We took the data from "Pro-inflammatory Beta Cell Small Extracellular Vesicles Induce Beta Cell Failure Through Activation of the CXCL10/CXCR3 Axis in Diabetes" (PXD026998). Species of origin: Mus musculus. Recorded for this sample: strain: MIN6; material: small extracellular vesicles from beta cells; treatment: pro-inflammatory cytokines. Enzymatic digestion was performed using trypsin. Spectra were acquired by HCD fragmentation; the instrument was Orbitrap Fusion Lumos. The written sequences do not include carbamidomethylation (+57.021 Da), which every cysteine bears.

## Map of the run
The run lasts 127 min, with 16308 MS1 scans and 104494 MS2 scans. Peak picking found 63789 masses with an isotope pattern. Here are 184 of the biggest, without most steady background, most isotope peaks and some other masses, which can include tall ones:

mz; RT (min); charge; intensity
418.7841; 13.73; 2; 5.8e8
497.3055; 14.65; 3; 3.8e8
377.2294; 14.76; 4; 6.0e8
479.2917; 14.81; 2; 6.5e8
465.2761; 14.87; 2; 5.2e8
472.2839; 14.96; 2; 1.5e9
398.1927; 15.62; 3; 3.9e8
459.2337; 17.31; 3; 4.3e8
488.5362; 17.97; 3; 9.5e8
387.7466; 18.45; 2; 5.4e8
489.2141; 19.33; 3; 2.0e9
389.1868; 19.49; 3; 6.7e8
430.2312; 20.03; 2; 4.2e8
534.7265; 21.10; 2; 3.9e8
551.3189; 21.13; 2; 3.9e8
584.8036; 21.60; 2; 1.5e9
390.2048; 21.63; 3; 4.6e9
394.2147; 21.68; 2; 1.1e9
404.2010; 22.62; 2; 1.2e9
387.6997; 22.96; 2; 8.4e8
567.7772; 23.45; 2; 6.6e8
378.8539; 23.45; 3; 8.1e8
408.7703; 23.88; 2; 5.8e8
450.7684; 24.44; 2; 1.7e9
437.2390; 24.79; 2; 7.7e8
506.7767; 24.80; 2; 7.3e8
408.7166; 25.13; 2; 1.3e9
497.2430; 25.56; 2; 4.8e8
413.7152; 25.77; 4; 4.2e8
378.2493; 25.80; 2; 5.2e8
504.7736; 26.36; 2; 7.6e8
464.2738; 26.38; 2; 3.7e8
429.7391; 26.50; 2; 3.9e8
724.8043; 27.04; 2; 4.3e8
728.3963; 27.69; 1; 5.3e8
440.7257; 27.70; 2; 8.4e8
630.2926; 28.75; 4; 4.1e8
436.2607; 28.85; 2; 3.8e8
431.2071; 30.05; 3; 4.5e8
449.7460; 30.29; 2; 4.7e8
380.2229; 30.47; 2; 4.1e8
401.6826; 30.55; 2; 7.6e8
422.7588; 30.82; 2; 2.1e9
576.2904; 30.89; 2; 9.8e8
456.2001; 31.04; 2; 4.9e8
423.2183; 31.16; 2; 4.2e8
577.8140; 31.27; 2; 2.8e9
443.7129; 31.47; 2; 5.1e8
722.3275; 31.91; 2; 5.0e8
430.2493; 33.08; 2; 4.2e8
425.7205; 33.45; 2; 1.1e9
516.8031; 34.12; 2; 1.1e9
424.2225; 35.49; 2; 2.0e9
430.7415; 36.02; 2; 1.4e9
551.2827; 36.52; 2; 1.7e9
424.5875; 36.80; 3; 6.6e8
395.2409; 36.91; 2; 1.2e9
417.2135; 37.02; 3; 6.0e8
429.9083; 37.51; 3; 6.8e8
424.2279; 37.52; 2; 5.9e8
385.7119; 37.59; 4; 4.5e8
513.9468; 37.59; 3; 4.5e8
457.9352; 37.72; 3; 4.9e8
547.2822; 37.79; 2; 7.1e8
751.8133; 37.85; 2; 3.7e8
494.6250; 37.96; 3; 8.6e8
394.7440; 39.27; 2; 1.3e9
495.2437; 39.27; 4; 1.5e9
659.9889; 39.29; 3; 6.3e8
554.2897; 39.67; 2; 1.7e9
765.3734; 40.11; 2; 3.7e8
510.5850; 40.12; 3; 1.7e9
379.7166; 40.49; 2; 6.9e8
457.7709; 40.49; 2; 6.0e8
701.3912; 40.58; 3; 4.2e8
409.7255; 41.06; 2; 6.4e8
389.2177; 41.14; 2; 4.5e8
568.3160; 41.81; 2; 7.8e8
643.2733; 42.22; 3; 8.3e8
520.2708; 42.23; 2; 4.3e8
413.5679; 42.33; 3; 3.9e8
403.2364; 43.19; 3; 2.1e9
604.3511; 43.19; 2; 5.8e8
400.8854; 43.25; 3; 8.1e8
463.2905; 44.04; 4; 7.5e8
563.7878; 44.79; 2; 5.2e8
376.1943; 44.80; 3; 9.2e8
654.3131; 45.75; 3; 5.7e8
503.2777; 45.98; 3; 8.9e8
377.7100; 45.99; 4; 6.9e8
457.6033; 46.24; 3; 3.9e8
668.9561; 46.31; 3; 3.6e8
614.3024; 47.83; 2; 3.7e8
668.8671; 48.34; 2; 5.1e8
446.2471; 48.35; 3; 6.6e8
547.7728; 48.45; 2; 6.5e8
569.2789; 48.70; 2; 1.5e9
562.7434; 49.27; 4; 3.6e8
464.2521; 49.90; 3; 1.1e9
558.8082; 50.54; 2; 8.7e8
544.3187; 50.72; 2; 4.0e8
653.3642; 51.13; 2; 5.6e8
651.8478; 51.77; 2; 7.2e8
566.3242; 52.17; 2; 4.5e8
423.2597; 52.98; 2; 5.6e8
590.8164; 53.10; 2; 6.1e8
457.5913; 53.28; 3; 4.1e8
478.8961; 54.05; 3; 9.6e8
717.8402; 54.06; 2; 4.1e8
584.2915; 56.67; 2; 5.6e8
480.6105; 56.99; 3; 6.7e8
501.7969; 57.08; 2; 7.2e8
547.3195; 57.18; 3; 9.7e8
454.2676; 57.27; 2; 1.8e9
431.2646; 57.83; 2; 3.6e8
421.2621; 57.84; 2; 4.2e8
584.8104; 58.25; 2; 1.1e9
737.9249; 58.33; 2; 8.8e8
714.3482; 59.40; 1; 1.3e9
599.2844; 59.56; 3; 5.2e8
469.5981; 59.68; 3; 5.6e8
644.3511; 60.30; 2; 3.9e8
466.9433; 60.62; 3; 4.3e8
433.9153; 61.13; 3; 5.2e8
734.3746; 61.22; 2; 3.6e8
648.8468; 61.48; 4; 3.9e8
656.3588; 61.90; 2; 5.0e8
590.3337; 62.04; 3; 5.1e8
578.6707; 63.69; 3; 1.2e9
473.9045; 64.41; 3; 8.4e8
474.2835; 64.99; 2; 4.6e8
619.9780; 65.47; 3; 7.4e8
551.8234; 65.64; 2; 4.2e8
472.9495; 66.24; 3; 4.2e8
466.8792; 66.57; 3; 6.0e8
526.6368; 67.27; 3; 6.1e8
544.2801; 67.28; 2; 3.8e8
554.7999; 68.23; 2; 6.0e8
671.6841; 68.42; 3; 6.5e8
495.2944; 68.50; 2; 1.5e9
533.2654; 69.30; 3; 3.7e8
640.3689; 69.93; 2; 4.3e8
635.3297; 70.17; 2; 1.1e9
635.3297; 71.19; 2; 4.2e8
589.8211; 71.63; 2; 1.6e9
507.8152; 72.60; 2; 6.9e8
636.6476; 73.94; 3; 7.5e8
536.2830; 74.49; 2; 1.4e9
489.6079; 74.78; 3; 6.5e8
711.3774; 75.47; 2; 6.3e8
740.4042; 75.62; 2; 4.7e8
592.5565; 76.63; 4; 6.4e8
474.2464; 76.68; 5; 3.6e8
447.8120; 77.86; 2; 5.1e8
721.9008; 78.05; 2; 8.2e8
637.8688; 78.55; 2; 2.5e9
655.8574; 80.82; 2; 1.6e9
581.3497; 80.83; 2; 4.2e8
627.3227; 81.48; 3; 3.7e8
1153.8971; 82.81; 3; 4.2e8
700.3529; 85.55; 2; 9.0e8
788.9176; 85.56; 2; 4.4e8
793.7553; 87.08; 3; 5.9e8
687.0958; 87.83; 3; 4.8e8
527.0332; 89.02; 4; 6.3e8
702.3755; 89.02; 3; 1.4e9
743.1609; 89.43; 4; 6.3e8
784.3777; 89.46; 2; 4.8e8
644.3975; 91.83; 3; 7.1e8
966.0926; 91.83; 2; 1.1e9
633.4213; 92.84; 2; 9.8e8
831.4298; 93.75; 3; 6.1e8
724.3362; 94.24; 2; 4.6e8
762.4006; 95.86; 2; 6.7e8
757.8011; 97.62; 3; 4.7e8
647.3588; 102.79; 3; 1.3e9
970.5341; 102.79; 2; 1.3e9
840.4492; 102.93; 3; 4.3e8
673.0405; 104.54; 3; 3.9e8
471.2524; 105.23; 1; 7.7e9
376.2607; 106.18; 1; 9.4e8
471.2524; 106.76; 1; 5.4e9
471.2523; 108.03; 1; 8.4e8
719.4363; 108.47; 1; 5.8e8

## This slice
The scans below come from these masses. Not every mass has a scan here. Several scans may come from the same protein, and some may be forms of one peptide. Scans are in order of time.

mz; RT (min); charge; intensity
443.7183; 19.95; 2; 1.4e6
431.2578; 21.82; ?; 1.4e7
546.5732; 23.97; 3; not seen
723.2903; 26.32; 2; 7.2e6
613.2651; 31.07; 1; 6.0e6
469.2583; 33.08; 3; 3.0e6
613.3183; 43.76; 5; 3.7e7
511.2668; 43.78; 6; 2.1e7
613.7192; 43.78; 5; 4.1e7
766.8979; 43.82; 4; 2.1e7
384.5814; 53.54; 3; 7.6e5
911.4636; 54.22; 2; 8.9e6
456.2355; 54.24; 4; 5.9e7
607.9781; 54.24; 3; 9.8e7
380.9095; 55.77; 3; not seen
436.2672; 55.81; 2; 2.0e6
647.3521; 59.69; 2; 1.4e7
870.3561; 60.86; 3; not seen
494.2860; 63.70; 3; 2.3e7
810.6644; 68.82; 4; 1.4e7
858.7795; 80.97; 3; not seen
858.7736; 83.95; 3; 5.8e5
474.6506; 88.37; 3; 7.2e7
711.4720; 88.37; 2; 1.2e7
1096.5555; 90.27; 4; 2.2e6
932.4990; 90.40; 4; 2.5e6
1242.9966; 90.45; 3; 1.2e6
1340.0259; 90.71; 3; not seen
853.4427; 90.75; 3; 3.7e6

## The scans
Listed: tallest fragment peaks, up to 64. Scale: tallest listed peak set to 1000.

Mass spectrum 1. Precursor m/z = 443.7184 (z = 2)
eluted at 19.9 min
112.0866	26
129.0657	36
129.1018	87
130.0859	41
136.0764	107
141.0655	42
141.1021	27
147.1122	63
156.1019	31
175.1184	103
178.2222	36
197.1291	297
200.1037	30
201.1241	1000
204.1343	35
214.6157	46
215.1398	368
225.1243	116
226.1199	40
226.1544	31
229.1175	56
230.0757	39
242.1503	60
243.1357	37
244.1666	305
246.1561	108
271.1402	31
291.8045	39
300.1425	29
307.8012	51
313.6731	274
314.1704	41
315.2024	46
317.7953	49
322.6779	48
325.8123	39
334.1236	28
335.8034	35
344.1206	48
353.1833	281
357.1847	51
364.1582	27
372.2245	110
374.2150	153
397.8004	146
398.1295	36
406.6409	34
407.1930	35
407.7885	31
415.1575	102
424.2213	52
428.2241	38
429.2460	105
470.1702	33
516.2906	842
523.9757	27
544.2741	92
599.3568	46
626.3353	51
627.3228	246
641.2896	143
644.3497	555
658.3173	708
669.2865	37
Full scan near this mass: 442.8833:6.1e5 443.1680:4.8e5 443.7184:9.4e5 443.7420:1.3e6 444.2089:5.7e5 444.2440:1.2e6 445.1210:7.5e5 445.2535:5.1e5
Assignments:
m/z 147.1122: y1 +K
m/z 244.1666: y2 +P
m/z 315.2024: y3 +A
m/z 429.2460: y4 +N
m/z 544.2741: y5 +D
m/z 658.3173: y6 +N
m/z 229.1175: b2 +DI
m/z 129.1018: y1-H2O
m/z 130.0859: y1-NH3
m/z 226.1544: y2-H2O
m/z 641.2896: y6-NH3
m/z 201.1241: a2
m/z 344.1206: NDN internal
m/z 415.1575: NDNA internal
Best hit: DINDNAPK
Posterior probability: 99%

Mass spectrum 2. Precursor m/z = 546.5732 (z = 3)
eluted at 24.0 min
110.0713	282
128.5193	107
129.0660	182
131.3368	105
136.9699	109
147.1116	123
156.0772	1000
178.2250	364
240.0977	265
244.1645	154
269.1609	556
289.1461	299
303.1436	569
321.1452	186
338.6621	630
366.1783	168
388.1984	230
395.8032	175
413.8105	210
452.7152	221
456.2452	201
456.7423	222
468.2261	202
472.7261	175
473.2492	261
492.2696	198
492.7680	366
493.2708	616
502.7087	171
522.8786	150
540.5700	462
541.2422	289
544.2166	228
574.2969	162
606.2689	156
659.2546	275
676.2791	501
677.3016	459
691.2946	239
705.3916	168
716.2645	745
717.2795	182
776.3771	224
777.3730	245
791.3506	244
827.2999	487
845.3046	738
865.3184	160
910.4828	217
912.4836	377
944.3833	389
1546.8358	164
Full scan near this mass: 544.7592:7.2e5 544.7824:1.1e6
Assignments:
m/z 156.0772: y1 +H
m/z 269.1609: y2 +I
m/z 544.2166: y4 +CD
m/z 659.2546: y5 +D
m/z 716.2645: y6 +G
m/z 845.3046: y7 +E
m/z 944.3833: y8 +V
m/z 691.2946: y12 2+
m/z 366.1783: y3-H2O
m/z 827.2999: y7-H2O
m/z 240.0977: b2-NH3
m/z 468.2261: b4-H2O
m/z 606.2689: b5-NH3
m/z 303.1436: b5-H2O 2+
m/z 677.3016: b6-NH3
m/z 338.6621: b6-H2O 2+
m/z 776.3771: b7-NH3
m/z 388.1984: b7-H2O 2+
m/z 452.7152: b8-H2O 2+
m/z 676.2791: b12-H2O 2+
m/z 540.5700: p-H2O 3+
m/z 110.0713: imm H
Best hit: QQTQHAVEGDCDIH
Posterior probability: 99%

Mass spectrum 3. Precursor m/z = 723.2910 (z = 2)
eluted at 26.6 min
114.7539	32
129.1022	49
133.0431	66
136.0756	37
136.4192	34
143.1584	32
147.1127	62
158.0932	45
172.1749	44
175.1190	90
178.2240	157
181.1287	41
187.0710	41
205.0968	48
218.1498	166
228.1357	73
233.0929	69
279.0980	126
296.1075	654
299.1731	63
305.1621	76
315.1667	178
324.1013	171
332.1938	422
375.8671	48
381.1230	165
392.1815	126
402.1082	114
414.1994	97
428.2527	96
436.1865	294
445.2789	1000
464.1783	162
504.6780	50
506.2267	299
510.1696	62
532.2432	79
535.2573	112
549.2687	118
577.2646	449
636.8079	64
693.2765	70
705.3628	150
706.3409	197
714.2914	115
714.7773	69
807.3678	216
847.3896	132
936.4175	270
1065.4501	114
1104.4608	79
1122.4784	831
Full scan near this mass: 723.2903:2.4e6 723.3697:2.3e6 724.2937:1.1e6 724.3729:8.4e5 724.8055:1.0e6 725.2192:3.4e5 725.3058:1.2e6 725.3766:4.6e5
Assignments:
m/z 147.1127: y1 +K
m/z 436.1865: y3 +CE
m/z 535.2573: y4 +V
m/z 807.3678: y7 +SNA
m/z 936.4175: y8 +E
m/z 1065.4501: y9 +E
m/z 1122.4784: y10 +G
m/z 324.1013: b2 +CY
m/z 381.1230: b3 +G
m/z 510.1696: b4 +E
m/z 129.1022: y1-H2O
m/z 1104.4608: y10-H2O
m/z 133.0431: a1
m/z 296.1075: a2
m/z 714.2914: p-H2O 2+
m/z 714.7773: p-NH3 2+
m/z 136.0756: imm Y
Best hit: CYGEESNAVCEK
Posterior probability: 99%

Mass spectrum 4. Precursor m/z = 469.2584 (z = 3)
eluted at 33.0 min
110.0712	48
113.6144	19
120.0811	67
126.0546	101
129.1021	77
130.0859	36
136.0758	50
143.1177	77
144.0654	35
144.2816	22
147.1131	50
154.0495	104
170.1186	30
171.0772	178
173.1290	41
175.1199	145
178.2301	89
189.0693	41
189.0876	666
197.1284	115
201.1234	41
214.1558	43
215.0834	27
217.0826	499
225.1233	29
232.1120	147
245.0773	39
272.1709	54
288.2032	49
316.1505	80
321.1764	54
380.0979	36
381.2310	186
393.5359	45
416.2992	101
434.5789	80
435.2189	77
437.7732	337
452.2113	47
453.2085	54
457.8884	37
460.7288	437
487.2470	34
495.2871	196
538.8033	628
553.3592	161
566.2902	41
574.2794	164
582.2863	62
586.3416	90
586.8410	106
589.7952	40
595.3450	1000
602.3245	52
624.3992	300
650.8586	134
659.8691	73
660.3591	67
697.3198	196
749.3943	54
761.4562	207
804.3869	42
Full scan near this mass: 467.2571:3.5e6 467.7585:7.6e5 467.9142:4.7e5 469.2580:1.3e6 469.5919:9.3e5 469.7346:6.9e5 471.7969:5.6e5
Assignments:
m/z 175.1199: y1 +R
m/z 288.2032: y2 +L
m/z 416.2992: y3 +K
m/z 553.3592: y4 +H
m/z 624.3992: y5 +A
m/z 761.4562: y6 +H
m/z 381.2310: y6 2+
m/z 437.7732: y7 2+ +L
m/z 495.2871: y8 2+ +D
m/z 538.8033: y9 2+ +S
m/z 595.3450: y10 2+ +L
m/z 659.8691: y11 2+ +E
m/z 217.0826: b2 +SE
m/z 586.3416: y10-H2O 2+
m/z 650.8586: y11-H2O 2+
m/z 189.0876: a2
m/z 173.1290: LS-CO internal
m/z 201.1234: LS internal
m/z 316.1505: LSD internal
m/z 453.2085: SDLH internal
m/z 110.0712: imm H
m/z 586.8410: y10-H2O 2+ 13C
Best hit: SELSDLHAHKLR
Posterior probability: 99%

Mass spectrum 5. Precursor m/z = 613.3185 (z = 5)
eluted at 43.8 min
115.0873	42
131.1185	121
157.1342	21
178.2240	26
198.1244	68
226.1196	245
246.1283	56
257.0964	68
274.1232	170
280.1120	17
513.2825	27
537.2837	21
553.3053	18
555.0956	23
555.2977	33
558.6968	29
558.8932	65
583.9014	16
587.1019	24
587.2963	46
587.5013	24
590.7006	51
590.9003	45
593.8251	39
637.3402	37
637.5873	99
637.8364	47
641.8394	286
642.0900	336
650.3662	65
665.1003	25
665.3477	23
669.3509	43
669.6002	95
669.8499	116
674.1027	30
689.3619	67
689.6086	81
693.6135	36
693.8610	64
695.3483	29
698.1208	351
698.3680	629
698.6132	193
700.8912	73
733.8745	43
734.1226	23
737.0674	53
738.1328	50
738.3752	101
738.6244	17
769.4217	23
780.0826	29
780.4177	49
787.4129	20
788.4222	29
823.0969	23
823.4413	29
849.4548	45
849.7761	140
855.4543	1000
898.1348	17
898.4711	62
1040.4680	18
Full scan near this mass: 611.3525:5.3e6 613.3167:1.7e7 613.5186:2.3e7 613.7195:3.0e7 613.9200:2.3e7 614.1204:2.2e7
Assignments:
m/z 537.2837: y10 2+
m/z 593.8251: y11 2+ +L
m/z 650.3662: y12 2+ +L
m/z 700.8912: y13 2+ +T
m/z 769.4217: y14 2+ +H
m/z 513.2825: y14 3+
m/z 737.0674: y19 3+
m/z 780.0826: y20 3+ +E
m/z 823.0969: y21 3+ +E
m/z 855.4543: y22 3+ +P
m/z 898.1348: y23 3+ +Q
m/z 558.6968: y24 5+ +P
m/z 590.7006: y25 5+ +C
m/z 274.1232: b2 +IC
m/z 898.4711: y8-NH3
m/z 246.1283: a2
m/z 558.8932: y24 5+ 13C
m/z 590.9003: y25 5+ 13C
m/z 780.4177: y20 3+ 13C
Best hit: ICPQPEEHRIQHHTLLASPVRAEMGR
Posterior probability: 90%

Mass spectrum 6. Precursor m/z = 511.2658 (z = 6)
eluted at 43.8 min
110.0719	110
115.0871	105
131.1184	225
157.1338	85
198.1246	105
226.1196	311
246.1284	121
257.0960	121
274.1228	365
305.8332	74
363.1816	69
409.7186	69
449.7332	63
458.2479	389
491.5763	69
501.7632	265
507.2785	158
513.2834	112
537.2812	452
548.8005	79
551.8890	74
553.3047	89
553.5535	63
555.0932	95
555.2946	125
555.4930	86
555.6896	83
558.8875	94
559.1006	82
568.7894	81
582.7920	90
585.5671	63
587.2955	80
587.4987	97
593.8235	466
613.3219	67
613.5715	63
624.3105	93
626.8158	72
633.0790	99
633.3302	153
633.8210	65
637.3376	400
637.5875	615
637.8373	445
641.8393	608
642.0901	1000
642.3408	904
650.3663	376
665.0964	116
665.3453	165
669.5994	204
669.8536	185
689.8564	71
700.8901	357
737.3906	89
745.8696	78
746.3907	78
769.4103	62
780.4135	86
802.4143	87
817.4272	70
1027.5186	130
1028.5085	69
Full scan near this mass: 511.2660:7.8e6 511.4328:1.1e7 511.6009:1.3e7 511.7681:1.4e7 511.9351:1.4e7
The same neutral mass as scan 5, in a different charge state and at about the same time. Shared peaks include scan 5's b2, y10 2+, y11 2+, y12 2+, y13 2+ and y14 3+.
Assignments:
m/z 363.1816: y3 +MGR
m/z 409.7186: y7 2+
m/z 458.2479: y8 2+ +P
m/z 305.8332: y8 3+
m/z 501.7632: y9 2+ +S
m/z 537.2812: y10 2+ +A
m/z 593.8235: y11 2+ +L
m/z 650.3663: y12 2+ +L
m/z 700.8901: y13 2+ +T
m/z 513.2834: y14 3+ +H
m/z 274.1228: b2 +IC
m/z 449.7332: y8-NH3 2+
m/z 246.1284: a2
m/z 613.3219: p 5+
m/z 110.0719: imm H
Best hit: ICPQPEEHRIQHHTLLASPVRAEMGR
Posterior probability: 90%

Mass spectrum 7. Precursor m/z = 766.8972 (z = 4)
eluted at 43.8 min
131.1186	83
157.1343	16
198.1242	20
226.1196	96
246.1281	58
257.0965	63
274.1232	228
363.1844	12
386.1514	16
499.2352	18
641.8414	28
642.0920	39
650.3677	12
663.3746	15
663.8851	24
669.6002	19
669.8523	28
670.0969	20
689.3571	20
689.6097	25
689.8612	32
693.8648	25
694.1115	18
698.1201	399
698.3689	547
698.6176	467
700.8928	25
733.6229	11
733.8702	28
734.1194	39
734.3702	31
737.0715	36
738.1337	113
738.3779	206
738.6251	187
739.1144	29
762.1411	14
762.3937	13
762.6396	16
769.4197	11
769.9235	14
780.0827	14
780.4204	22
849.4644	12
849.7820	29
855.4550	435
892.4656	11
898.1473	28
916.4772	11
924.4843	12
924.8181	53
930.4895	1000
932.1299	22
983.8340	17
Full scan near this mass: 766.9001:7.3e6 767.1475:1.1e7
Assignments:
m/z 363.1844: y3 +MGR
m/z 650.3677: y12 2+
m/z 700.8928: y13 2+ +T
m/z 769.4197: y14 2+ +H
m/z 737.0715: y19 3+
m/z 780.0827: y20 3+ +E
m/z 855.4550: y22 3+ +PE
m/z 898.1473: y23 3+ +Q
m/z 930.4895: y24 3+ +P
m/z 698.1201: y24 4+
m/z 983.8340: y25 3+ +C
m/z 274.1232: b2 +IC
m/z 499.2352: b4 +PQ
m/z 246.1281: a2
m/z 762.1411: p-NH3 4+
m/z 198.1242: PQ-CO internal
m/z 226.1196: PQ internal
m/z 386.1514: CPQ internal
m/z 762.3937: PEEHRI internal
m/z 698.3689: y24 4+ 13C
m/z 698.6176: y24 4+ 13C2
m/z 769.9235: y14 2+ 13C
m/z 780.4204: y20 3+ 13C
Best hit: ICPQPEEHRIQHHTLLASPVRAEMGR via the M+2 peak
Posterior probability: 90%

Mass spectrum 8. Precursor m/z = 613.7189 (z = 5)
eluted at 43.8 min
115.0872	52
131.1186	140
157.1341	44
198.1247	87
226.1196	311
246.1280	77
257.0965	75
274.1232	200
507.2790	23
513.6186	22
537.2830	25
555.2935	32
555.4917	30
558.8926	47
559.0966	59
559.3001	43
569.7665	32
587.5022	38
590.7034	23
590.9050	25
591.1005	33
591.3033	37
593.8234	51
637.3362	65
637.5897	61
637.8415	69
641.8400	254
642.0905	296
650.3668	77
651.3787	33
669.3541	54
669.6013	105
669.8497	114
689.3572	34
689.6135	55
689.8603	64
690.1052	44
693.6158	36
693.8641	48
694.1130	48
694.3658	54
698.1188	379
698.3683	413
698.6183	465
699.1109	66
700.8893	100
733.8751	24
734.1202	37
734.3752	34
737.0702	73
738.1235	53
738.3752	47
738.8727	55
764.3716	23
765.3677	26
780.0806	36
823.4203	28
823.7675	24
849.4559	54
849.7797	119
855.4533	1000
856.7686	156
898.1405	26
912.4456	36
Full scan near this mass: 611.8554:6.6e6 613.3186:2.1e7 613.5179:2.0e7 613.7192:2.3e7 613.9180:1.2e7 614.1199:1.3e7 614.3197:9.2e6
Assignments:
m/z 537.2830: y10 2+
m/z 593.8234: y11 2+ +L
m/z 650.3668: y12 2+ +L
m/z 700.8893: y13 2+ +T
m/z 737.0702: y19 3+
m/z 780.0806: y20 3+ +E
m/z 855.4533: y22 3+ +PE
m/z 898.1405: y23 3+ +Q
m/z 590.7034: y25 5+ +CP
m/z 274.1232: b2 +IC
m/z 246.1280: a2
m/z 590.9050: y25 5+ 13C
m/z 591.1005: y25 5+ 13C2
m/z 591.3033: y25 5+ 13C3
Best hit: ICPQPEEHRIQHHTLLASPVRAEMGR via the M+2 peak
Posterior probability: 90%

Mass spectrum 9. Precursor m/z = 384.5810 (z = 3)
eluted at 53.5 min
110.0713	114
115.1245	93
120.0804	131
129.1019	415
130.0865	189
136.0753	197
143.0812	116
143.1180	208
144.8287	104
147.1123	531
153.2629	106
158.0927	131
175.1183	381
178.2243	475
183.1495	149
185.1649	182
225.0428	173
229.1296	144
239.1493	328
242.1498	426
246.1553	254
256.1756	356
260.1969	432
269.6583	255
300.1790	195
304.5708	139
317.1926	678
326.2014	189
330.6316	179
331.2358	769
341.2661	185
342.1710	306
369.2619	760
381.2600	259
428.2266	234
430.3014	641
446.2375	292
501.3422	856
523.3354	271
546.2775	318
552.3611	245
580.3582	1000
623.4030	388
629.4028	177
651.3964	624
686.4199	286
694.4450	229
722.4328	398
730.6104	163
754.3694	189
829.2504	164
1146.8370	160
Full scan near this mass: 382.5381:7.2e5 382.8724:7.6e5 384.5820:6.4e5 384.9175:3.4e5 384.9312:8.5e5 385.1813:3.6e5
Assignments:
m/z 147.1123: y1 +K
m/z 260.1969: y2 +L
m/z 331.2358: y3 +A
m/z 430.3014: y4 +V
m/z 501.3422: y5 +A
m/z 629.4028: y7 +GA
m/z 686.4199: y8 +G
m/z 256.1756: b2 +VR
m/z 369.2619: b3 +L
m/z 523.3354: b5 +PG
m/z 580.3582: b6 +G
m/z 651.3964: b7 +A
m/z 326.2014: b7 2+
m/z 722.4328: b8 +A
m/z 129.1019: y1-H2O
m/z 130.0865: y1-NH3
m/z 239.1493: b2-NH3
m/z 120.0804: b2-NH3 2+
m/z 317.1926: b7-H2O 2+
m/z 341.2661: a3
m/z 552.3611: a6
m/z 623.4030: a7
m/z 143.0812: AA internal
m/z 242.1498: AAV internal
Best hit: VRLPGGAAVALK
Posterior probability: 99%

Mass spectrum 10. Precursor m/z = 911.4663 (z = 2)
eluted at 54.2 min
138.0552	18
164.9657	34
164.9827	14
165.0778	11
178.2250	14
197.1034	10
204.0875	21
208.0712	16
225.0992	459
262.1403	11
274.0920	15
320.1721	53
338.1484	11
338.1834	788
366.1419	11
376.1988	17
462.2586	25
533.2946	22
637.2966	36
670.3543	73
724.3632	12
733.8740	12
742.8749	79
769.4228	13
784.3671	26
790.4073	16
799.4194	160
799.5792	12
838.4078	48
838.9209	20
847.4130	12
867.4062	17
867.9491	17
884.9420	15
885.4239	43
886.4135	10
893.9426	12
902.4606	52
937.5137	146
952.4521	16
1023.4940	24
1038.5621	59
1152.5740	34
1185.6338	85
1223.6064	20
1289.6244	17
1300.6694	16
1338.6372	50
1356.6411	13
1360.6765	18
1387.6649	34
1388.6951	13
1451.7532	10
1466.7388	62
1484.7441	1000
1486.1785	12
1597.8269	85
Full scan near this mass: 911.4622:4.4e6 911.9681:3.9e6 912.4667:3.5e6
Assignments:
m/z 262.1403: y2 +DK
m/z 462.2586: y4 +SL
m/z 533.2946: y5 +A
m/z 670.3543: y6 +H
m/z 769.4228: y7 +V
m/z 937.5137: y9 +PA
m/z 1038.5621: y10 +T
m/z 1185.6338: y11 +F
m/z 1300.6694: y12 +D
m/z 1484.7441: y14 +PS
m/z 742.8749: y14 2+
m/z 1597.8269: y15 +L
m/z 799.4194: y15 2+
m/z 867.9491: y16 2+ +H
m/z 225.0992: b2 +SH
m/z 338.1834: b3 +L
m/z 637.2966: b6 +PSD
m/z 784.3671: b7 +F
m/z 1152.5740: b11
m/z 1289.6244: b12 +H
m/z 1360.6765: b13 +A
m/z 724.3632: b14 2+ +S
m/z 838.4078: b16 2+ +LD
m/z 1466.7388: y14-H2O
m/z 733.8740: y14-H2O 2+
m/z 790.4073: y15-H2O 2+
m/z 320.1721: b3-H2O
m/z 867.4062: b8-H2O
m/z 197.1034: a2
m/z 902.4606: p-H2O 2+
Best hit: SHLPSDFTPAVHASLDK
Posterior probability: 99%

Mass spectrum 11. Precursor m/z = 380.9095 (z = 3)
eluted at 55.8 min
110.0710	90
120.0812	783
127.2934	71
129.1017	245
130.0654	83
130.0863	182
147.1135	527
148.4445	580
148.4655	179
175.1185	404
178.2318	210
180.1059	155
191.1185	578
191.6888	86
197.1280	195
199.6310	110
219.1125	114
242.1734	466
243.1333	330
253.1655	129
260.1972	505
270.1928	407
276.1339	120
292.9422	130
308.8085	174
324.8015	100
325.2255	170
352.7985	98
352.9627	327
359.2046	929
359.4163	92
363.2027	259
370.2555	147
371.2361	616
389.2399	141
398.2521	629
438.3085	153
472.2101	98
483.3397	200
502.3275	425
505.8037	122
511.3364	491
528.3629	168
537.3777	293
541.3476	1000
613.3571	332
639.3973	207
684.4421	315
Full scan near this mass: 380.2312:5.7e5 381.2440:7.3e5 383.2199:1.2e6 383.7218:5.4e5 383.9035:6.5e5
Assignments:
m/z 147.1135: y1 +K
m/z 260.1972: y2 +L
m/z 389.2399: y3 +E
m/z 502.3275: y4 +L
m/z 270.1928: b2 +LR
m/z 398.2521: b3 +Q
m/z 199.6310: b3 2+
m/z 511.3364: b4 +L
m/z 639.3973: b5 +Q
m/z 129.1017: y1-H2O
m/z 130.0863: y1-NH3
m/z 613.3571: y5-NH3
m/z 505.8037: y8-NH3 2+
m/z 253.1655: b2-NH3
m/z 191.1185: b3-NH3 2+
m/z 370.2555: a3
m/z 483.3397: a4
Best hit: LRQLQLELK
Posterior probability: 50%
Other contenders: IRQLQLELK (50%)

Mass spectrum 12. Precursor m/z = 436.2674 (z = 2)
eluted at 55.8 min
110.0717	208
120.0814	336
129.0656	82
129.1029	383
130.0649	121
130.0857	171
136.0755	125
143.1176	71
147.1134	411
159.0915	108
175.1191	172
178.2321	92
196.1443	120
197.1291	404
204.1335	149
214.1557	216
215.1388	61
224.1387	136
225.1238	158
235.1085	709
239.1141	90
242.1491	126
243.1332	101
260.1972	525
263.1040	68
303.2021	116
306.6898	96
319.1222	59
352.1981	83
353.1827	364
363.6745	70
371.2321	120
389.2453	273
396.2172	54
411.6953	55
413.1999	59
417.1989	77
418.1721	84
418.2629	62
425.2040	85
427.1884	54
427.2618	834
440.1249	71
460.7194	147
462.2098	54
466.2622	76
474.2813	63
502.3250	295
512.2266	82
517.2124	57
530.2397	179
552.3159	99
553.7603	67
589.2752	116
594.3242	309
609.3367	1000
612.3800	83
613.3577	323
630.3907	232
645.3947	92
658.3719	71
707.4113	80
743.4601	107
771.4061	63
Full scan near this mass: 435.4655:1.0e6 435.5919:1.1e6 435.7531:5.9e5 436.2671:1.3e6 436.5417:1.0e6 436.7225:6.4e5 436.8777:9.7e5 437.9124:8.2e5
Assignments:
m/z 147.1134: y1 +K
m/z 260.1972: y2 +L
m/z 389.2453: y3 +E
m/z 502.3250: y4 +L
m/z 630.3907: y5 +Q
m/z 743.4601: y6 +L
m/z 242.1491: b2 +QL
m/z 129.1029: y1-H2O
m/z 130.0857: y1-NH3
m/z 371.2321: y3-H2O
m/z 612.3800: y5-H2O
m/z 613.3577: y5-NH3
m/z 306.6898: y5-H2O 2+
m/z 224.1387: b2-H2O
m/z 225.1238: b2-NH3
m/z 352.1981: b3-H2O
m/z 353.1827: b3-NH3
m/z 466.2622: b4-NH3
m/z 594.3242: b5-H2O
m/z 707.4113: b6-H2O
m/z 214.1557: a2
m/z 427.2618: p-H2O 2+
m/z 215.1388: LE-CO internal
m/z 243.1332: LE internal
Best hit: QLQLELK
Posterior probability: 99%

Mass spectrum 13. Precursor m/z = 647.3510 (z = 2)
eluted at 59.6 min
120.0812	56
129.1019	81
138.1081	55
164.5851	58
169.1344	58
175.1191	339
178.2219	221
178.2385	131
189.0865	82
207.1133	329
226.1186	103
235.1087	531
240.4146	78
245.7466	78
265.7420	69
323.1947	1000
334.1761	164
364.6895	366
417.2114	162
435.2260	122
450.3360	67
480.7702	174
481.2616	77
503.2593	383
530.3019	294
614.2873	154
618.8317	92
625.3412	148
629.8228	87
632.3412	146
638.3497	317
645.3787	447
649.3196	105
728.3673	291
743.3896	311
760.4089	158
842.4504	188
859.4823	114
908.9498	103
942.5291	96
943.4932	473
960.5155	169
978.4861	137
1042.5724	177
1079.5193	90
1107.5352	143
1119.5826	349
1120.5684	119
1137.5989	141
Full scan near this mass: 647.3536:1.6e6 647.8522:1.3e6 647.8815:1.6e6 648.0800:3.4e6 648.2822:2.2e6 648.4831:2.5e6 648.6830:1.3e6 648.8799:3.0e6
Assignments:
m/z 175.1191: y1 +R
m/z 645.3787: y5
m/z 323.1947: y5 2+
m/z 760.4089: y6 +D
m/z 859.4823: y7 +V
m/z 960.5155: y8 +T
m/z 480.7702: y8 2+
m/z 530.3019: y9 2+ +V
m/z 235.1087: b2 +SF
m/z 334.1761: b3 +V
m/z 435.2260: b4 +T
m/z 649.3196: b6 +VD
m/z 1119.5826: b10
m/z 743.3896: y6-NH3
m/z 842.4504: y7-NH3
m/z 942.5291: y8-H2O
m/z 943.4932: y8-NH3
m/z 1042.5724: y9-NH3
m/z 417.2114: b4-H2O
m/z 207.1133: a2
m/z 638.3497: p-H2O 2+
m/z 120.0812: imm F
Best hit: SFVTVDSNLRR
Posterior probability: 99%

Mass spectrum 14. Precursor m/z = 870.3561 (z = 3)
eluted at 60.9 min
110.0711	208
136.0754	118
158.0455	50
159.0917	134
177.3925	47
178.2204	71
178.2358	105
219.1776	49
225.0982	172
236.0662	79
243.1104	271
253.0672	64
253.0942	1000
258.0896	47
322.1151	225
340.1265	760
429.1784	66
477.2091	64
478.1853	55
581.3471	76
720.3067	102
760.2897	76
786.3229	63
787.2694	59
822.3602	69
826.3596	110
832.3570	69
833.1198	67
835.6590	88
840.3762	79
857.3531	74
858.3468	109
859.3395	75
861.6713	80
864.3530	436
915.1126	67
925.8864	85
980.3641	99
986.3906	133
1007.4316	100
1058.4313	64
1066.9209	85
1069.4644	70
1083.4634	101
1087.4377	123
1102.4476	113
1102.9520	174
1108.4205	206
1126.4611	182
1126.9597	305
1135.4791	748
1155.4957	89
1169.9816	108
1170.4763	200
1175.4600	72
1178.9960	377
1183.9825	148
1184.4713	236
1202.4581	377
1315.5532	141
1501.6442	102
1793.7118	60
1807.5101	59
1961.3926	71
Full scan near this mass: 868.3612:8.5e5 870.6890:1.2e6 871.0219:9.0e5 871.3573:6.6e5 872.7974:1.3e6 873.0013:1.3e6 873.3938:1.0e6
Assignments:
m/z 243.1104: y2 +HS
m/z 477.2091: y4 +AY
m/z 720.3067: y6 +QD
m/z 857.3531: y7 +H
m/z 429.1784: y7 2+
m/z 986.3906: y8 +E
m/z 1202.4581: y10 +SE
m/z 1315.5532: y11 +L
m/z 1501.6442: y12 +W
m/z 1135.4791: y18 2+
m/z 1178.9960: y19 2+ +S
m/z 786.3229: y19 3+
m/z 253.0942: b2 +DH
m/z 340.1265: b3 +S
m/z 980.3641: b8
m/z 1108.4205: b9 +Q
m/z 1066.9209: b17 2+
m/z 1102.4476: b18 2+ +A
m/z 1183.9825: b19 2+ +Y
m/z 1184.4713: y10-H2O
m/z 1126.4611: y18-H2O 2+
m/z 1126.9597: y18-NH3 2+
m/z 1169.9816: y19-H2O 2+
m/z 1170.4763: y19-NH3 2+
m/z 322.1151: b3-H2O
m/z 1058.4313: b17-NH3 2+
m/z 1175.4600: b19-NH3 2+
m/z 225.0982: a2
m/z 864.3530: p-H2O 3+
m/z 258.0896: PC internal
m/z 110.0711: imm H
m/z 136.0754: imm Y
m/z 159.0917: imm W
m/z 1102.9520: b18 2+ 13C
Best hit: DHSPCYGYQWLSEEHQDAYHS
Posterior probability: 99%

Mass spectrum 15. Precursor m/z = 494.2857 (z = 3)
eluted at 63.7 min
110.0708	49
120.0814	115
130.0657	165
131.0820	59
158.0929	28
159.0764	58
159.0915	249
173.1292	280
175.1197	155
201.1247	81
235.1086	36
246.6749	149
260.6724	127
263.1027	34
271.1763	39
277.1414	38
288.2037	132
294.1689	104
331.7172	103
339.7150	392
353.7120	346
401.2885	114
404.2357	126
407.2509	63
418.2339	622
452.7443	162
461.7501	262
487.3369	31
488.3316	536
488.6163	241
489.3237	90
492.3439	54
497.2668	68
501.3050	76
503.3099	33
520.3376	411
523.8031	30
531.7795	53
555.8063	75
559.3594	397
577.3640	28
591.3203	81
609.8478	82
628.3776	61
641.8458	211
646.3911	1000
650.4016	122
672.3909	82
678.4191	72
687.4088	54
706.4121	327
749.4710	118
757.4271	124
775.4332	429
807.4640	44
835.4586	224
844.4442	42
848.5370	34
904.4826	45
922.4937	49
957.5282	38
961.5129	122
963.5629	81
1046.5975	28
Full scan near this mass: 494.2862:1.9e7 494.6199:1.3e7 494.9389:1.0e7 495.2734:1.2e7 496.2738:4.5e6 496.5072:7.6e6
Assignments:
m/z 175.1197: y1 +R
m/z 288.2037: y2 +L
m/z 401.2885: y3 +L
m/z 559.3594: y5 +AS
m/z 646.3911: y6 +S
m/z 775.4332: y7 +E
m/z 961.5129: y8 +W
m/z 672.3909: y11 2+ +RIL
m/z 294.1689: b2 +HR
m/z 407.2509: b3 +I
m/z 520.3376: b4 +L
m/z 260.6724: b4 2+
m/z 706.4121: b5 +W
m/z 353.7120: b5 2+
m/z 835.4586: b6 +E
m/z 418.2339: b6 2+
m/z 922.4937: b7 +S
m/z 461.7501: b7 2+
m/z 497.2668: b8 2+ +A
m/z 158.0929: y1-NH3
m/z 271.1763: y2-NH3
m/z 628.3776: y6-H2O
m/z 757.4271: y7-H2O
m/z 277.1414: b2-NH3
m/z 503.3099: b4-NH3
m/z 904.4826: b7-H2O
m/z 452.7443: b7-H2O 2+
m/z 531.7795: b9-H2O 2+
m/z 492.3439: a4
m/z 678.4191: a5
m/z 807.4640: a6
m/z 131.0820: SA-CO internal
m/z 159.0764: SA internal
m/z 110.0708: imm H
m/z 159.0915: imm W
Best hit: HRILWESASLLR
Posterior probability: 99%
Likely also present: TVTAM(ox)DVVYALKR, charge 3, m/z 494.94; its peaks: b2 201.1247, y4 487.3369, y5 650.4016, y6 749.4710, y7 848.5370, y8 963.5629

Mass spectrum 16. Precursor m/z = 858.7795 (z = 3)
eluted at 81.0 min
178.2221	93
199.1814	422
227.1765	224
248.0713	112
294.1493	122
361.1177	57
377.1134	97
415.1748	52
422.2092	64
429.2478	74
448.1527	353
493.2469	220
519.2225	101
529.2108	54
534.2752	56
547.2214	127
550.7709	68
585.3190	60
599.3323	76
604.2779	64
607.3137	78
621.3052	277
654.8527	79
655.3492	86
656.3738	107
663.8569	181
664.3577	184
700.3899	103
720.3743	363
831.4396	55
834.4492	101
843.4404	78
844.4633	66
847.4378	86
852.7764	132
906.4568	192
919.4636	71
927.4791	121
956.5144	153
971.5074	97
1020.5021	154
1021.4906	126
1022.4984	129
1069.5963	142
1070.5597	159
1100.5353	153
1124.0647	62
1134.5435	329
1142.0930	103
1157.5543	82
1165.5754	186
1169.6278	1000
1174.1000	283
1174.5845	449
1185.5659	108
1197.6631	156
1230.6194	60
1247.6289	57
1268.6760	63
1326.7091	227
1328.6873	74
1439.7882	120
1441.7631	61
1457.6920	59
Assignments:
m/z 294.1493: y2 +M(ox)K
m/z 422.2092: y3 +Q
m/z 493.2469: y4 +A
m/z 621.3052: y5 +Q
m/z 720.3743: y6 +V
m/z 906.4568: y7 +W
m/z 1020.5021: y8 +N
m/z 1134.5435: y9 +N
m/z 1247.6289: y10 +I
m/z 1174.1000: y20 2+
m/z 1230.6194: y21 2+ +L
m/z 227.1765: b2 +IL
m/z 956.5144: b9
m/z 1069.5963: b10 +L
m/z 1197.6631: b11 +Q
m/z 599.3323: b11 2+
m/z 1326.7091: b12 +E
m/z 663.8569: b12 2+
m/z 1439.7882: b13 +I
m/z 834.4492: b15 2+ +NN
m/z 927.4791: b16 2+ +W
m/z 429.2478: y4-CH4SO
m/z 604.2779: y5-NH3
m/z 656.3738: y6-CH4SO
m/z 1165.5754: y20-NH3 2+
m/z 654.8527: b12-H2O 2+
m/z 655.3492: b12-NH3 2+
m/z 199.1814: a2
m/z 852.7764: p-NH3 3+
m/z 415.1748: NNW internal
m/z 664.3577: b12 2+ 13C
Best hit: ILTGNSRVDLQEINNWVQAQM(ox)K via the M+1 peak
Posterior probability: 99%

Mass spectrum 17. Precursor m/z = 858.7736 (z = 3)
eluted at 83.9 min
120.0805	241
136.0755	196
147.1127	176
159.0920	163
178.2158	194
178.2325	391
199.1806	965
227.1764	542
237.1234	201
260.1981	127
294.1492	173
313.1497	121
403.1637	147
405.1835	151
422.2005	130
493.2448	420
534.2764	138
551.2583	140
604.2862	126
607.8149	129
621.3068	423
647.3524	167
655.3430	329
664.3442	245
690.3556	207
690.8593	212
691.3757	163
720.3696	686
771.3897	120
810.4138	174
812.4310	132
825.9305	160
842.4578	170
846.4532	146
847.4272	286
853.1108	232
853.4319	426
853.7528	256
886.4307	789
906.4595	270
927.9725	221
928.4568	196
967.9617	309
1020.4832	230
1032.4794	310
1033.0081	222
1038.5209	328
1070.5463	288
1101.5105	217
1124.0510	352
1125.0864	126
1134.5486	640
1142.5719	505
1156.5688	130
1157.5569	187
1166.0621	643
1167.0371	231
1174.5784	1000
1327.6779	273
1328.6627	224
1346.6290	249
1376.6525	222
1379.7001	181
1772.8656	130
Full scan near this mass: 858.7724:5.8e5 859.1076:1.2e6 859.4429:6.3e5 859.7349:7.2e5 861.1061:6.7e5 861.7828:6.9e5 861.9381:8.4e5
Assignments:
m/z 147.1127: y1 +K
m/z 294.1492: y2 +M(ox)
m/z 422.2005: y3 +Q
m/z 493.2448: y4 +A
m/z 621.3068: y5 +Q
m/z 720.3696: y6 +V
m/z 906.4595: y7 +W
m/z 1020.4832: y8 +N
m/z 1134.5486: y9 +N
m/z 1376.6525: y11 +EI
m/z 1038.5209: y17 2+
m/z 1124.0510: y19 2+ +GN
m/z 1174.5784: y20 2+ +T
m/z 227.1764: b2 +IL
m/z 1327.6779: b12
m/z 664.3442: b12 2+
m/z 927.9725: b16 2+
m/z 405.1835: y3-NH3
m/z 604.2862: y5-NH3
m/z 842.4578: y7-CH4SO
m/z 1070.5463: y9-CH4SO
m/z 1142.5719: y20-CH4SO 2+
m/z 1166.0621: y20-NH3 2+
m/z 655.3430: b12-H2O 2+
m/z 825.9305: b15-H2O 2+
m/z 1033.0081: b18-NH3 2+
m/z 199.1806: a2
m/z 853.1108: p-NH3 3+
m/z 159.0920: imm W
Best hit: ILTGNSRVDLQ(deam)EINNWVQAQM(ox)K
Posterior probability: 55%
Other contenders: ILTGN(deam)SRVDLQEINNWVQAQM(ox)K (30%)

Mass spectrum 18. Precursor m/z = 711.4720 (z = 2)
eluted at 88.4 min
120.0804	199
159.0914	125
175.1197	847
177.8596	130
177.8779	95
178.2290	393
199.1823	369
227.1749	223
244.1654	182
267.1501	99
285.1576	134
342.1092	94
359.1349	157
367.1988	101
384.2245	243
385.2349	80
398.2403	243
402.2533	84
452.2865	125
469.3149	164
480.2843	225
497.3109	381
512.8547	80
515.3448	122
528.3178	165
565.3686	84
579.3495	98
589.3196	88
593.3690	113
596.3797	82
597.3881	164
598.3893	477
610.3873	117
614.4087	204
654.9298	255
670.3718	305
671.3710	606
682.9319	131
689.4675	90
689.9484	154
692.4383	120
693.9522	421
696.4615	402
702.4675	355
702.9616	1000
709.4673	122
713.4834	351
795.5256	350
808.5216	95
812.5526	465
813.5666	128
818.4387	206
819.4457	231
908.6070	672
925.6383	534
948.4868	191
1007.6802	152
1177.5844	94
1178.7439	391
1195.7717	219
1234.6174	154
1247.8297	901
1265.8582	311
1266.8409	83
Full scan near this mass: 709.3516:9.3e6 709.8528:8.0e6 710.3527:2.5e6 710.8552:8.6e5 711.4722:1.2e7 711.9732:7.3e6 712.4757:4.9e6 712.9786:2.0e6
Assignments:
m/z 175.1197: y1 +R
m/z 402.2533: y3 +AR
m/z 515.3448: y4 +L
m/z 614.4087: y5 +V
m/z 713.4834: y6 +V
m/z 812.5526: y7 +V
m/z 925.6383: y8 +L
m/z 512.8547: y9 2+ +V
m/z 1195.7717: y11 +GN
m/z 598.3893: y11 2+
m/z 654.9298: y12 2+ +L
m/z 227.1749: b2 +LL
m/z 398.2403: b4 +GN
m/z 497.3109: b5 +V
m/z 610.3873: b6 +L
m/z 709.4673: b7 +V
m/z 808.5216: b8 +V
m/z 1247.8297: b12
m/z 385.2349: y3-NH3
m/z 597.3881: y5-NH3
m/z 696.4615: y6-NH3
m/z 795.5256: y7-NH3
m/z 908.6070: y8-NH3
m/z 1007.6802: y9-NH3
m/z 1178.7439: y11-NH3
m/z 480.2843: b5-NH3
m/z 593.3690: b6-NH3
m/z 692.4383: b7-NH3
m/z 199.1823: a2
m/z 469.3149: a5
m/z 702.4675: p-H2O 2+
m/z 702.9616: p-NH3 2+
m/z 285.1576: LGN internal
m/z 384.2245: LGNV internal
Best hit: LLGNVLVVVLARR
Posterior probability: 99%

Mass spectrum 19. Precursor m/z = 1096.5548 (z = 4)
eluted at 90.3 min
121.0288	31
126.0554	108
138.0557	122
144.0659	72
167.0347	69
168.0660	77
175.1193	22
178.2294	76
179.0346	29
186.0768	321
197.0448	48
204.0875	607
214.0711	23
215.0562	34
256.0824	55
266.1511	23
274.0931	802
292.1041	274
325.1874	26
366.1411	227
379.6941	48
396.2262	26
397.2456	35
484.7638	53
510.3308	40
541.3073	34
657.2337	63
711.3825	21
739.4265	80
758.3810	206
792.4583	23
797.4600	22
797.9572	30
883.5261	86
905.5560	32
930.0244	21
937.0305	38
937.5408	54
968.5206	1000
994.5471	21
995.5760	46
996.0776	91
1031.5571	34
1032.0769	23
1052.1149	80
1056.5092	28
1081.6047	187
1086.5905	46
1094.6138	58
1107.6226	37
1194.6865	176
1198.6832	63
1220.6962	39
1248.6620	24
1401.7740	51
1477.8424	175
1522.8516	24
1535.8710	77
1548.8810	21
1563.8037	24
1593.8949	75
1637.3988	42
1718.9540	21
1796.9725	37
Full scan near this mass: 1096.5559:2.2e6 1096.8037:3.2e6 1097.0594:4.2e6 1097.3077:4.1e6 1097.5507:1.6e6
Assignments: nothing assigned
Best hit: none found

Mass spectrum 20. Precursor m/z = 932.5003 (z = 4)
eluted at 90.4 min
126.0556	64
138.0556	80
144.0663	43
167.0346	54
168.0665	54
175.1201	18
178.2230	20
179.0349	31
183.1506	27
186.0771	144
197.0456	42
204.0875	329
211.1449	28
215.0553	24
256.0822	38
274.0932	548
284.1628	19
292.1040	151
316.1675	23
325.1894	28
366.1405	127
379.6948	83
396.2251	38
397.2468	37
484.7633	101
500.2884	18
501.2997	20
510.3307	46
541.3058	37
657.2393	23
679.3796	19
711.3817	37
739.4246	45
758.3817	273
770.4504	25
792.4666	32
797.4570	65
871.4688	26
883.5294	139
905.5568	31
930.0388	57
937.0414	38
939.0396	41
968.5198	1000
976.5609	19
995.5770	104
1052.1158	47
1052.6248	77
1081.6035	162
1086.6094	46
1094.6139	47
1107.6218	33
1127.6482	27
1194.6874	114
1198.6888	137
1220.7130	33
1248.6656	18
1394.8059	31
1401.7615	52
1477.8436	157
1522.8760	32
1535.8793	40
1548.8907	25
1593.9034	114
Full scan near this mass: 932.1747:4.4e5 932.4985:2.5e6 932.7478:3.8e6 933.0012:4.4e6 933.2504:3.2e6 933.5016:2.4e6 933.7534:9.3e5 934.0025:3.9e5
Assignments:
m/z 175.1201: y1 +R
m/z 758.3817: y7
m/z 379.6948: y7 2+
m/z 871.4688: y8 +L
m/z 968.5198: y9 +P
m/z 484.7633: y9 2+
m/z 1081.6035: y10 +L
m/z 541.3058: y10 2+
m/z 1194.6874: y11 +I
m/z 1477.8436: y14 +PSV
m/z 739.4246: y14 2+
m/z 1548.8907: y15 +A
m/z 937.0414: y18 2+ +PVQ
m/z 1094.6139: y21 2+ +PFA
m/z 501.2997: b5
m/z 770.4504: b8 +PTA
m/z 883.5294: b9 +L
m/z 1127.6482: b11 +PF
m/z 1198.6888: b12 +A
m/z 1394.8059: b14 +PV
m/z 1522.8760: b15 +Q
m/z 1593.9034: b16 +A
m/z 797.4570: b16 2+
m/z 939.0396: b19 2+ +PSV
m/z 995.5770: b20 2+ +I
m/z 1052.1158: b21 2+ +L
m/z 138.0556: ox HexNAc fragment
m/z 144.0663: ox HexNAc fragment
m/z 168.0665: ox HexNAc-2H2O
m/z 186.0771: ox HexNAc-H2O
m/z 204.0875: ox HexNAc
m/z 274.0932: ox NeuAc-H2O
m/z 292.1040: ox NeuAc
m/z 366.1405: ox HexHexNAc
m/z 657.2393: ox HexHexNAcNeuAc
m/z 1535.8793: Y0 2+
m/z 183.1506: LP-CO internal
m/z 211.1449: LP internal
m/z 284.1628: PSV internal
m/z 316.1675: PFA internal
m/z 325.1894: PVQ internal
m/z 396.2251: APVQ internal
m/z 397.2468: PSVI internal
m/z 510.3307: PSVIL internal
m/z 1052.6248: b21 2+ 13C
Best hit: IKGTTPTALPFAPVQAPSVILPLPGQSVDR with O-linked sugar of composition HexNAc1Hex1NeuAc1 (+656.228 Da) (unlocalised)
Posterior probability: 90%

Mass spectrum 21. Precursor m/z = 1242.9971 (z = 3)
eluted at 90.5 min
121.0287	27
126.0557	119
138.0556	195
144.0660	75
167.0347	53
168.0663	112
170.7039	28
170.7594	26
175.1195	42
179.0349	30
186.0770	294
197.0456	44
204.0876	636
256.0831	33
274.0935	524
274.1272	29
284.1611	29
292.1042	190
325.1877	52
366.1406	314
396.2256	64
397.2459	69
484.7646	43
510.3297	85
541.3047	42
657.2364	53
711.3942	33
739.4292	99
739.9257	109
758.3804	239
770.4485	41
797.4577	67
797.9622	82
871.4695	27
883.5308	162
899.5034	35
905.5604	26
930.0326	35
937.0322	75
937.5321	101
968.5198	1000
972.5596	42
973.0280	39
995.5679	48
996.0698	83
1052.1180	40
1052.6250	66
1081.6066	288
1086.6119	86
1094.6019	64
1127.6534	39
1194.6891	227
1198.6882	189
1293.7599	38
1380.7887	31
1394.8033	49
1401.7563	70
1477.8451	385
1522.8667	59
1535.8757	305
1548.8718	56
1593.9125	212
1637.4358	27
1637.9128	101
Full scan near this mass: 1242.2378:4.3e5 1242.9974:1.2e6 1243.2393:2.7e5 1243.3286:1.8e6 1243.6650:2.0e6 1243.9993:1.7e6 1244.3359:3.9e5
Assignments:
m/z 175.1195: y1 +R
m/z 758.3804: y7
m/z 871.4695: y8 +L
m/z 968.5198: y9 +P
m/z 484.7646: y9 2+
m/z 1081.6066: y10 +L
m/z 541.3047: y10 2+
m/z 1194.6891: y11 +I
m/z 1293.7599: y12 +V
m/z 1380.7887: y13 +S
m/z 1477.8451: y14 +P
m/z 739.4292: y14 2+
m/z 1548.8718: y15 +A
m/z 937.0322: y18 2+ +PVQ
m/z 972.5596: y19 2+ +A
m/z 1094.6019: y21 2+ +PF
m/z 770.4485: b8
m/z 883.5308: b9 +L
m/z 1127.6534: b11 +PF
m/z 1198.6882: b12 +A
m/z 1394.8033: b14 +PV
m/z 1522.8667: b15 +Q
m/z 1593.9125: b16 +A
m/z 797.4577: b16 2+
m/z 995.5679: b20 2+
m/z 1052.1180: b21 2+ +L
m/z 930.0326: b19-H2O 2+
m/z 138.0556: ox HexNAc fragment
m/z 144.0660: ox HexNAc fragment
m/z 168.0663: ox HexNAc-2H2O
m/z 186.0770: ox HexNAc-H2O
m/z 204.0876: ox HexNAc
m/z 274.0935: ox NeuAc-H2O
m/z 292.1042: ox NeuAc
m/z 366.1406: ox HexHexNAc
m/z 657.2364: ox HexHexNAcNeuAc
m/z 1535.8757: Y0 2+
m/z 1637.4358: Y1 2+
m/z 284.1611: PSV internal
m/z 325.1877: PVQ internal
m/z 396.2256: APVQ internal
m/z 397.2459: PSVI internal
m/z 510.3297: PSVIL internal
m/z 739.9257: y14 2+ 13C
m/z 797.9622: b16 2+ 13C
m/z 937.5321: y18 2+ 13C
m/z 996.0698: b20 2+ 13C
m/z 1052.6250: b21 2+ 13C
Best hit: IKGTTPTALPFAPVQAPSVILPLPGQSVDR and O-linked sugar of composition HexNAc1Hex1NeuAc1 (+656.228 Da), position not fixed by the fragments
Posterior probability: 90%

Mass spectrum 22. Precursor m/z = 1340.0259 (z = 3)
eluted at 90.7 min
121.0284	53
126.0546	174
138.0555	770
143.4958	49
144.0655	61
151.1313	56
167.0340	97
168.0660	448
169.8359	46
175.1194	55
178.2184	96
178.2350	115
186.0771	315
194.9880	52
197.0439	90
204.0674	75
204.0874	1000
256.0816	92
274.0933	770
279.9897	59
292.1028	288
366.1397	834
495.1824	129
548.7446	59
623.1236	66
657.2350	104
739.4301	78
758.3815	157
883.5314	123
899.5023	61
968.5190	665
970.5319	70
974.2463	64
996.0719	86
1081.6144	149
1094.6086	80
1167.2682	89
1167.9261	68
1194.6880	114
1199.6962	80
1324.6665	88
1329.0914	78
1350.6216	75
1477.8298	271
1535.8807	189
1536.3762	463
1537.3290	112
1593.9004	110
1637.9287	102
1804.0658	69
Assignments: nothing assigned
Best hit: no reliable match

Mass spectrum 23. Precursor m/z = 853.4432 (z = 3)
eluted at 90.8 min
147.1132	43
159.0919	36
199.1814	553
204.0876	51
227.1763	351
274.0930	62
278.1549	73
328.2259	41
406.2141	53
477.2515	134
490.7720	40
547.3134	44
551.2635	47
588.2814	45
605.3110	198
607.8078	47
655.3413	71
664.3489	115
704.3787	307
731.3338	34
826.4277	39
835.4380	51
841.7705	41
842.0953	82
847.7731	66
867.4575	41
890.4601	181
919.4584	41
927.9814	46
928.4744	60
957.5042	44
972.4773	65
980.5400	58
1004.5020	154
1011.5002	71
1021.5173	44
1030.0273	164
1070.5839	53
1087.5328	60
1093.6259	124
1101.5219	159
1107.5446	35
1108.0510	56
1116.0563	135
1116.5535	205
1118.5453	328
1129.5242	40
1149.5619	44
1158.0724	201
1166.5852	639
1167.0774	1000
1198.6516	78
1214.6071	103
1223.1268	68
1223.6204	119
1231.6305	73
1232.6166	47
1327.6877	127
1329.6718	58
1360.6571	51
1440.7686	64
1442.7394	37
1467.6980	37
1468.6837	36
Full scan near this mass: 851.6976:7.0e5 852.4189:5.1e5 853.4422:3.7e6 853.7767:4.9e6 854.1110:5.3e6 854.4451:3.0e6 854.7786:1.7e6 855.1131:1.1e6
Assignments:
m/z 147.1132: y1 +K
m/z 278.1549: y2 +M
m/z 406.2141: y3 +Q
m/z 477.2515: y4 +A
m/z 605.3110: y5 +Q
m/z 704.3787: y6 +V
m/z 890.4601: y7 +W
m/z 1004.5020: y8 +N
m/z 1118.5453: y9 +N
m/z 1231.6305: y10 +I
m/z 1030.0273: y17 2+
m/z 1087.5328: y18 2+ +N(deam)
m/z 1116.0563: y19 2+ +G
m/z 1166.5852: y20 2+ +T
m/z 1223.1268: y21 2+ +L
m/z 227.1763: b2 +IL
m/z 328.2259: b3 +T
m/z 957.5042: b9
m/z 1070.5839: b10 +L
m/z 1198.6516: b11 +Q
m/z 1327.6877: b12 +E
m/z 664.3489: b12 2+
m/z 1440.7686: b13 +I
m/z 927.9814: b16 2+ +NNW
m/z 588.2814: y5-NH3
m/z 1101.5219: y9-NH3
m/z 551.2635: y9-NH3 2+
m/z 1214.6071: y10-NH3
m/z 607.8078: y10-NH3 2+
m/z 1021.5173: y17-NH3 2+
m/z 1107.5446: y19-NH3 2+
m/z 1158.0724: y20-NH3 2+
m/z 655.3413: b12-H2O 2+
m/z 826.4277: b15-NH3 2+
m/z 919.4584: b16-NH3 2+
m/z 199.1814: a2
m/z 847.7731: p-NH3 3+
m/z 159.0919: imm W
m/z 1108.0510: y19-NH3 2+ 13C
m/z 1116.5535: y19 2+ 13C
m/z 1167.0774: y20 2+ 13C
m/z 1223.6204: y21 2+ 13C
Best hit: ILTGN(deam)SRVDLQEINNWVQAQMK
Posterior probability: 98%

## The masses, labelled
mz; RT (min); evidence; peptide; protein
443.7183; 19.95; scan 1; DINDNAPK; -
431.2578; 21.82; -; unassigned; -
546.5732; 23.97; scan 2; QQTQHAVEGDCDIH; -
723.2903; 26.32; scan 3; CYGEESNAVCEK; -
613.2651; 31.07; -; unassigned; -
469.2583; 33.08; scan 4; SELSDLHAHKLR; -
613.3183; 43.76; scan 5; ICPQPEEHRIQHHTLLASPVRAEMGR; -
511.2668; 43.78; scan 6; ICPQPEEHRIQHHTLLASPVRAEMGR; -
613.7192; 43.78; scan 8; ICPQPEEHRIQHHTLLASPVRAEMGR via the M+2 peak; -
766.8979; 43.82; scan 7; ICPQPEEHRIQHHTLLASPVRAEMGR via the M+2 peak; -
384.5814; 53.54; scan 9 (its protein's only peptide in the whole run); VRLPGGAAVALK; Pkdcc (rests on one peptide)
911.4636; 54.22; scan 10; SHLPSDFTPAVHASLDK; -
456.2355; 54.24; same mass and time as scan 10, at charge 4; SHLPSDFTPAVHASLDK; -
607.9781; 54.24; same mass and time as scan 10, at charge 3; SHLPSDFTPAVHASLDK; -
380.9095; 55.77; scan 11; LRQLQLELK (I or L uncertain); Coro2b
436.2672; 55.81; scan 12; QLQLELK; Coro2b
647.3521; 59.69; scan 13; SFVTVDSNLRR; -
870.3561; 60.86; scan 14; DHSPCYGYQWLSEEHQDAYHS; -
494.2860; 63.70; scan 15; HRILWESASLLR; -
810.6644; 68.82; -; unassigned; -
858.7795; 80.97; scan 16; ILTGNSRVDLQEINNWVQAQM(ox)K via the M+1 peak; -
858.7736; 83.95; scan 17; ILTGNSRVDLQ(deam)EINNWVQAQM(ox)K (site uncertain); -
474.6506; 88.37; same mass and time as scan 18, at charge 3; LLGNVLVVVLARR; -
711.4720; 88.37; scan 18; LLGNVLVVVLARR; -
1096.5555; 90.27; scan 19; unassigned; -
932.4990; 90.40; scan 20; IKGTTPTALPFAPVQAPSVILPLPGQSVDR and O-linked sugar of composition HexNAc1Hex1NeuAc1 (+656.228 Da), position not fixed by the fragments; -
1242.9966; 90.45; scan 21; IKGTTPTALPFAPVQAPSVILPLPGQSVDR, carrying O-linked sugar of composition HexNAc1Hex1NeuAc1 (+656.228 Da) at an undetermined site; -
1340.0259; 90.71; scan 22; unassigned; -
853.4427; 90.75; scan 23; ILTGN(deam)SRVDLQEINNWVQAQMK; -

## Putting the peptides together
- Scans 11 and 12: 2 peptides of Coronin-2B (Coro2b, Q8BH44). These scans cover residues 463-471 of its 480 residues.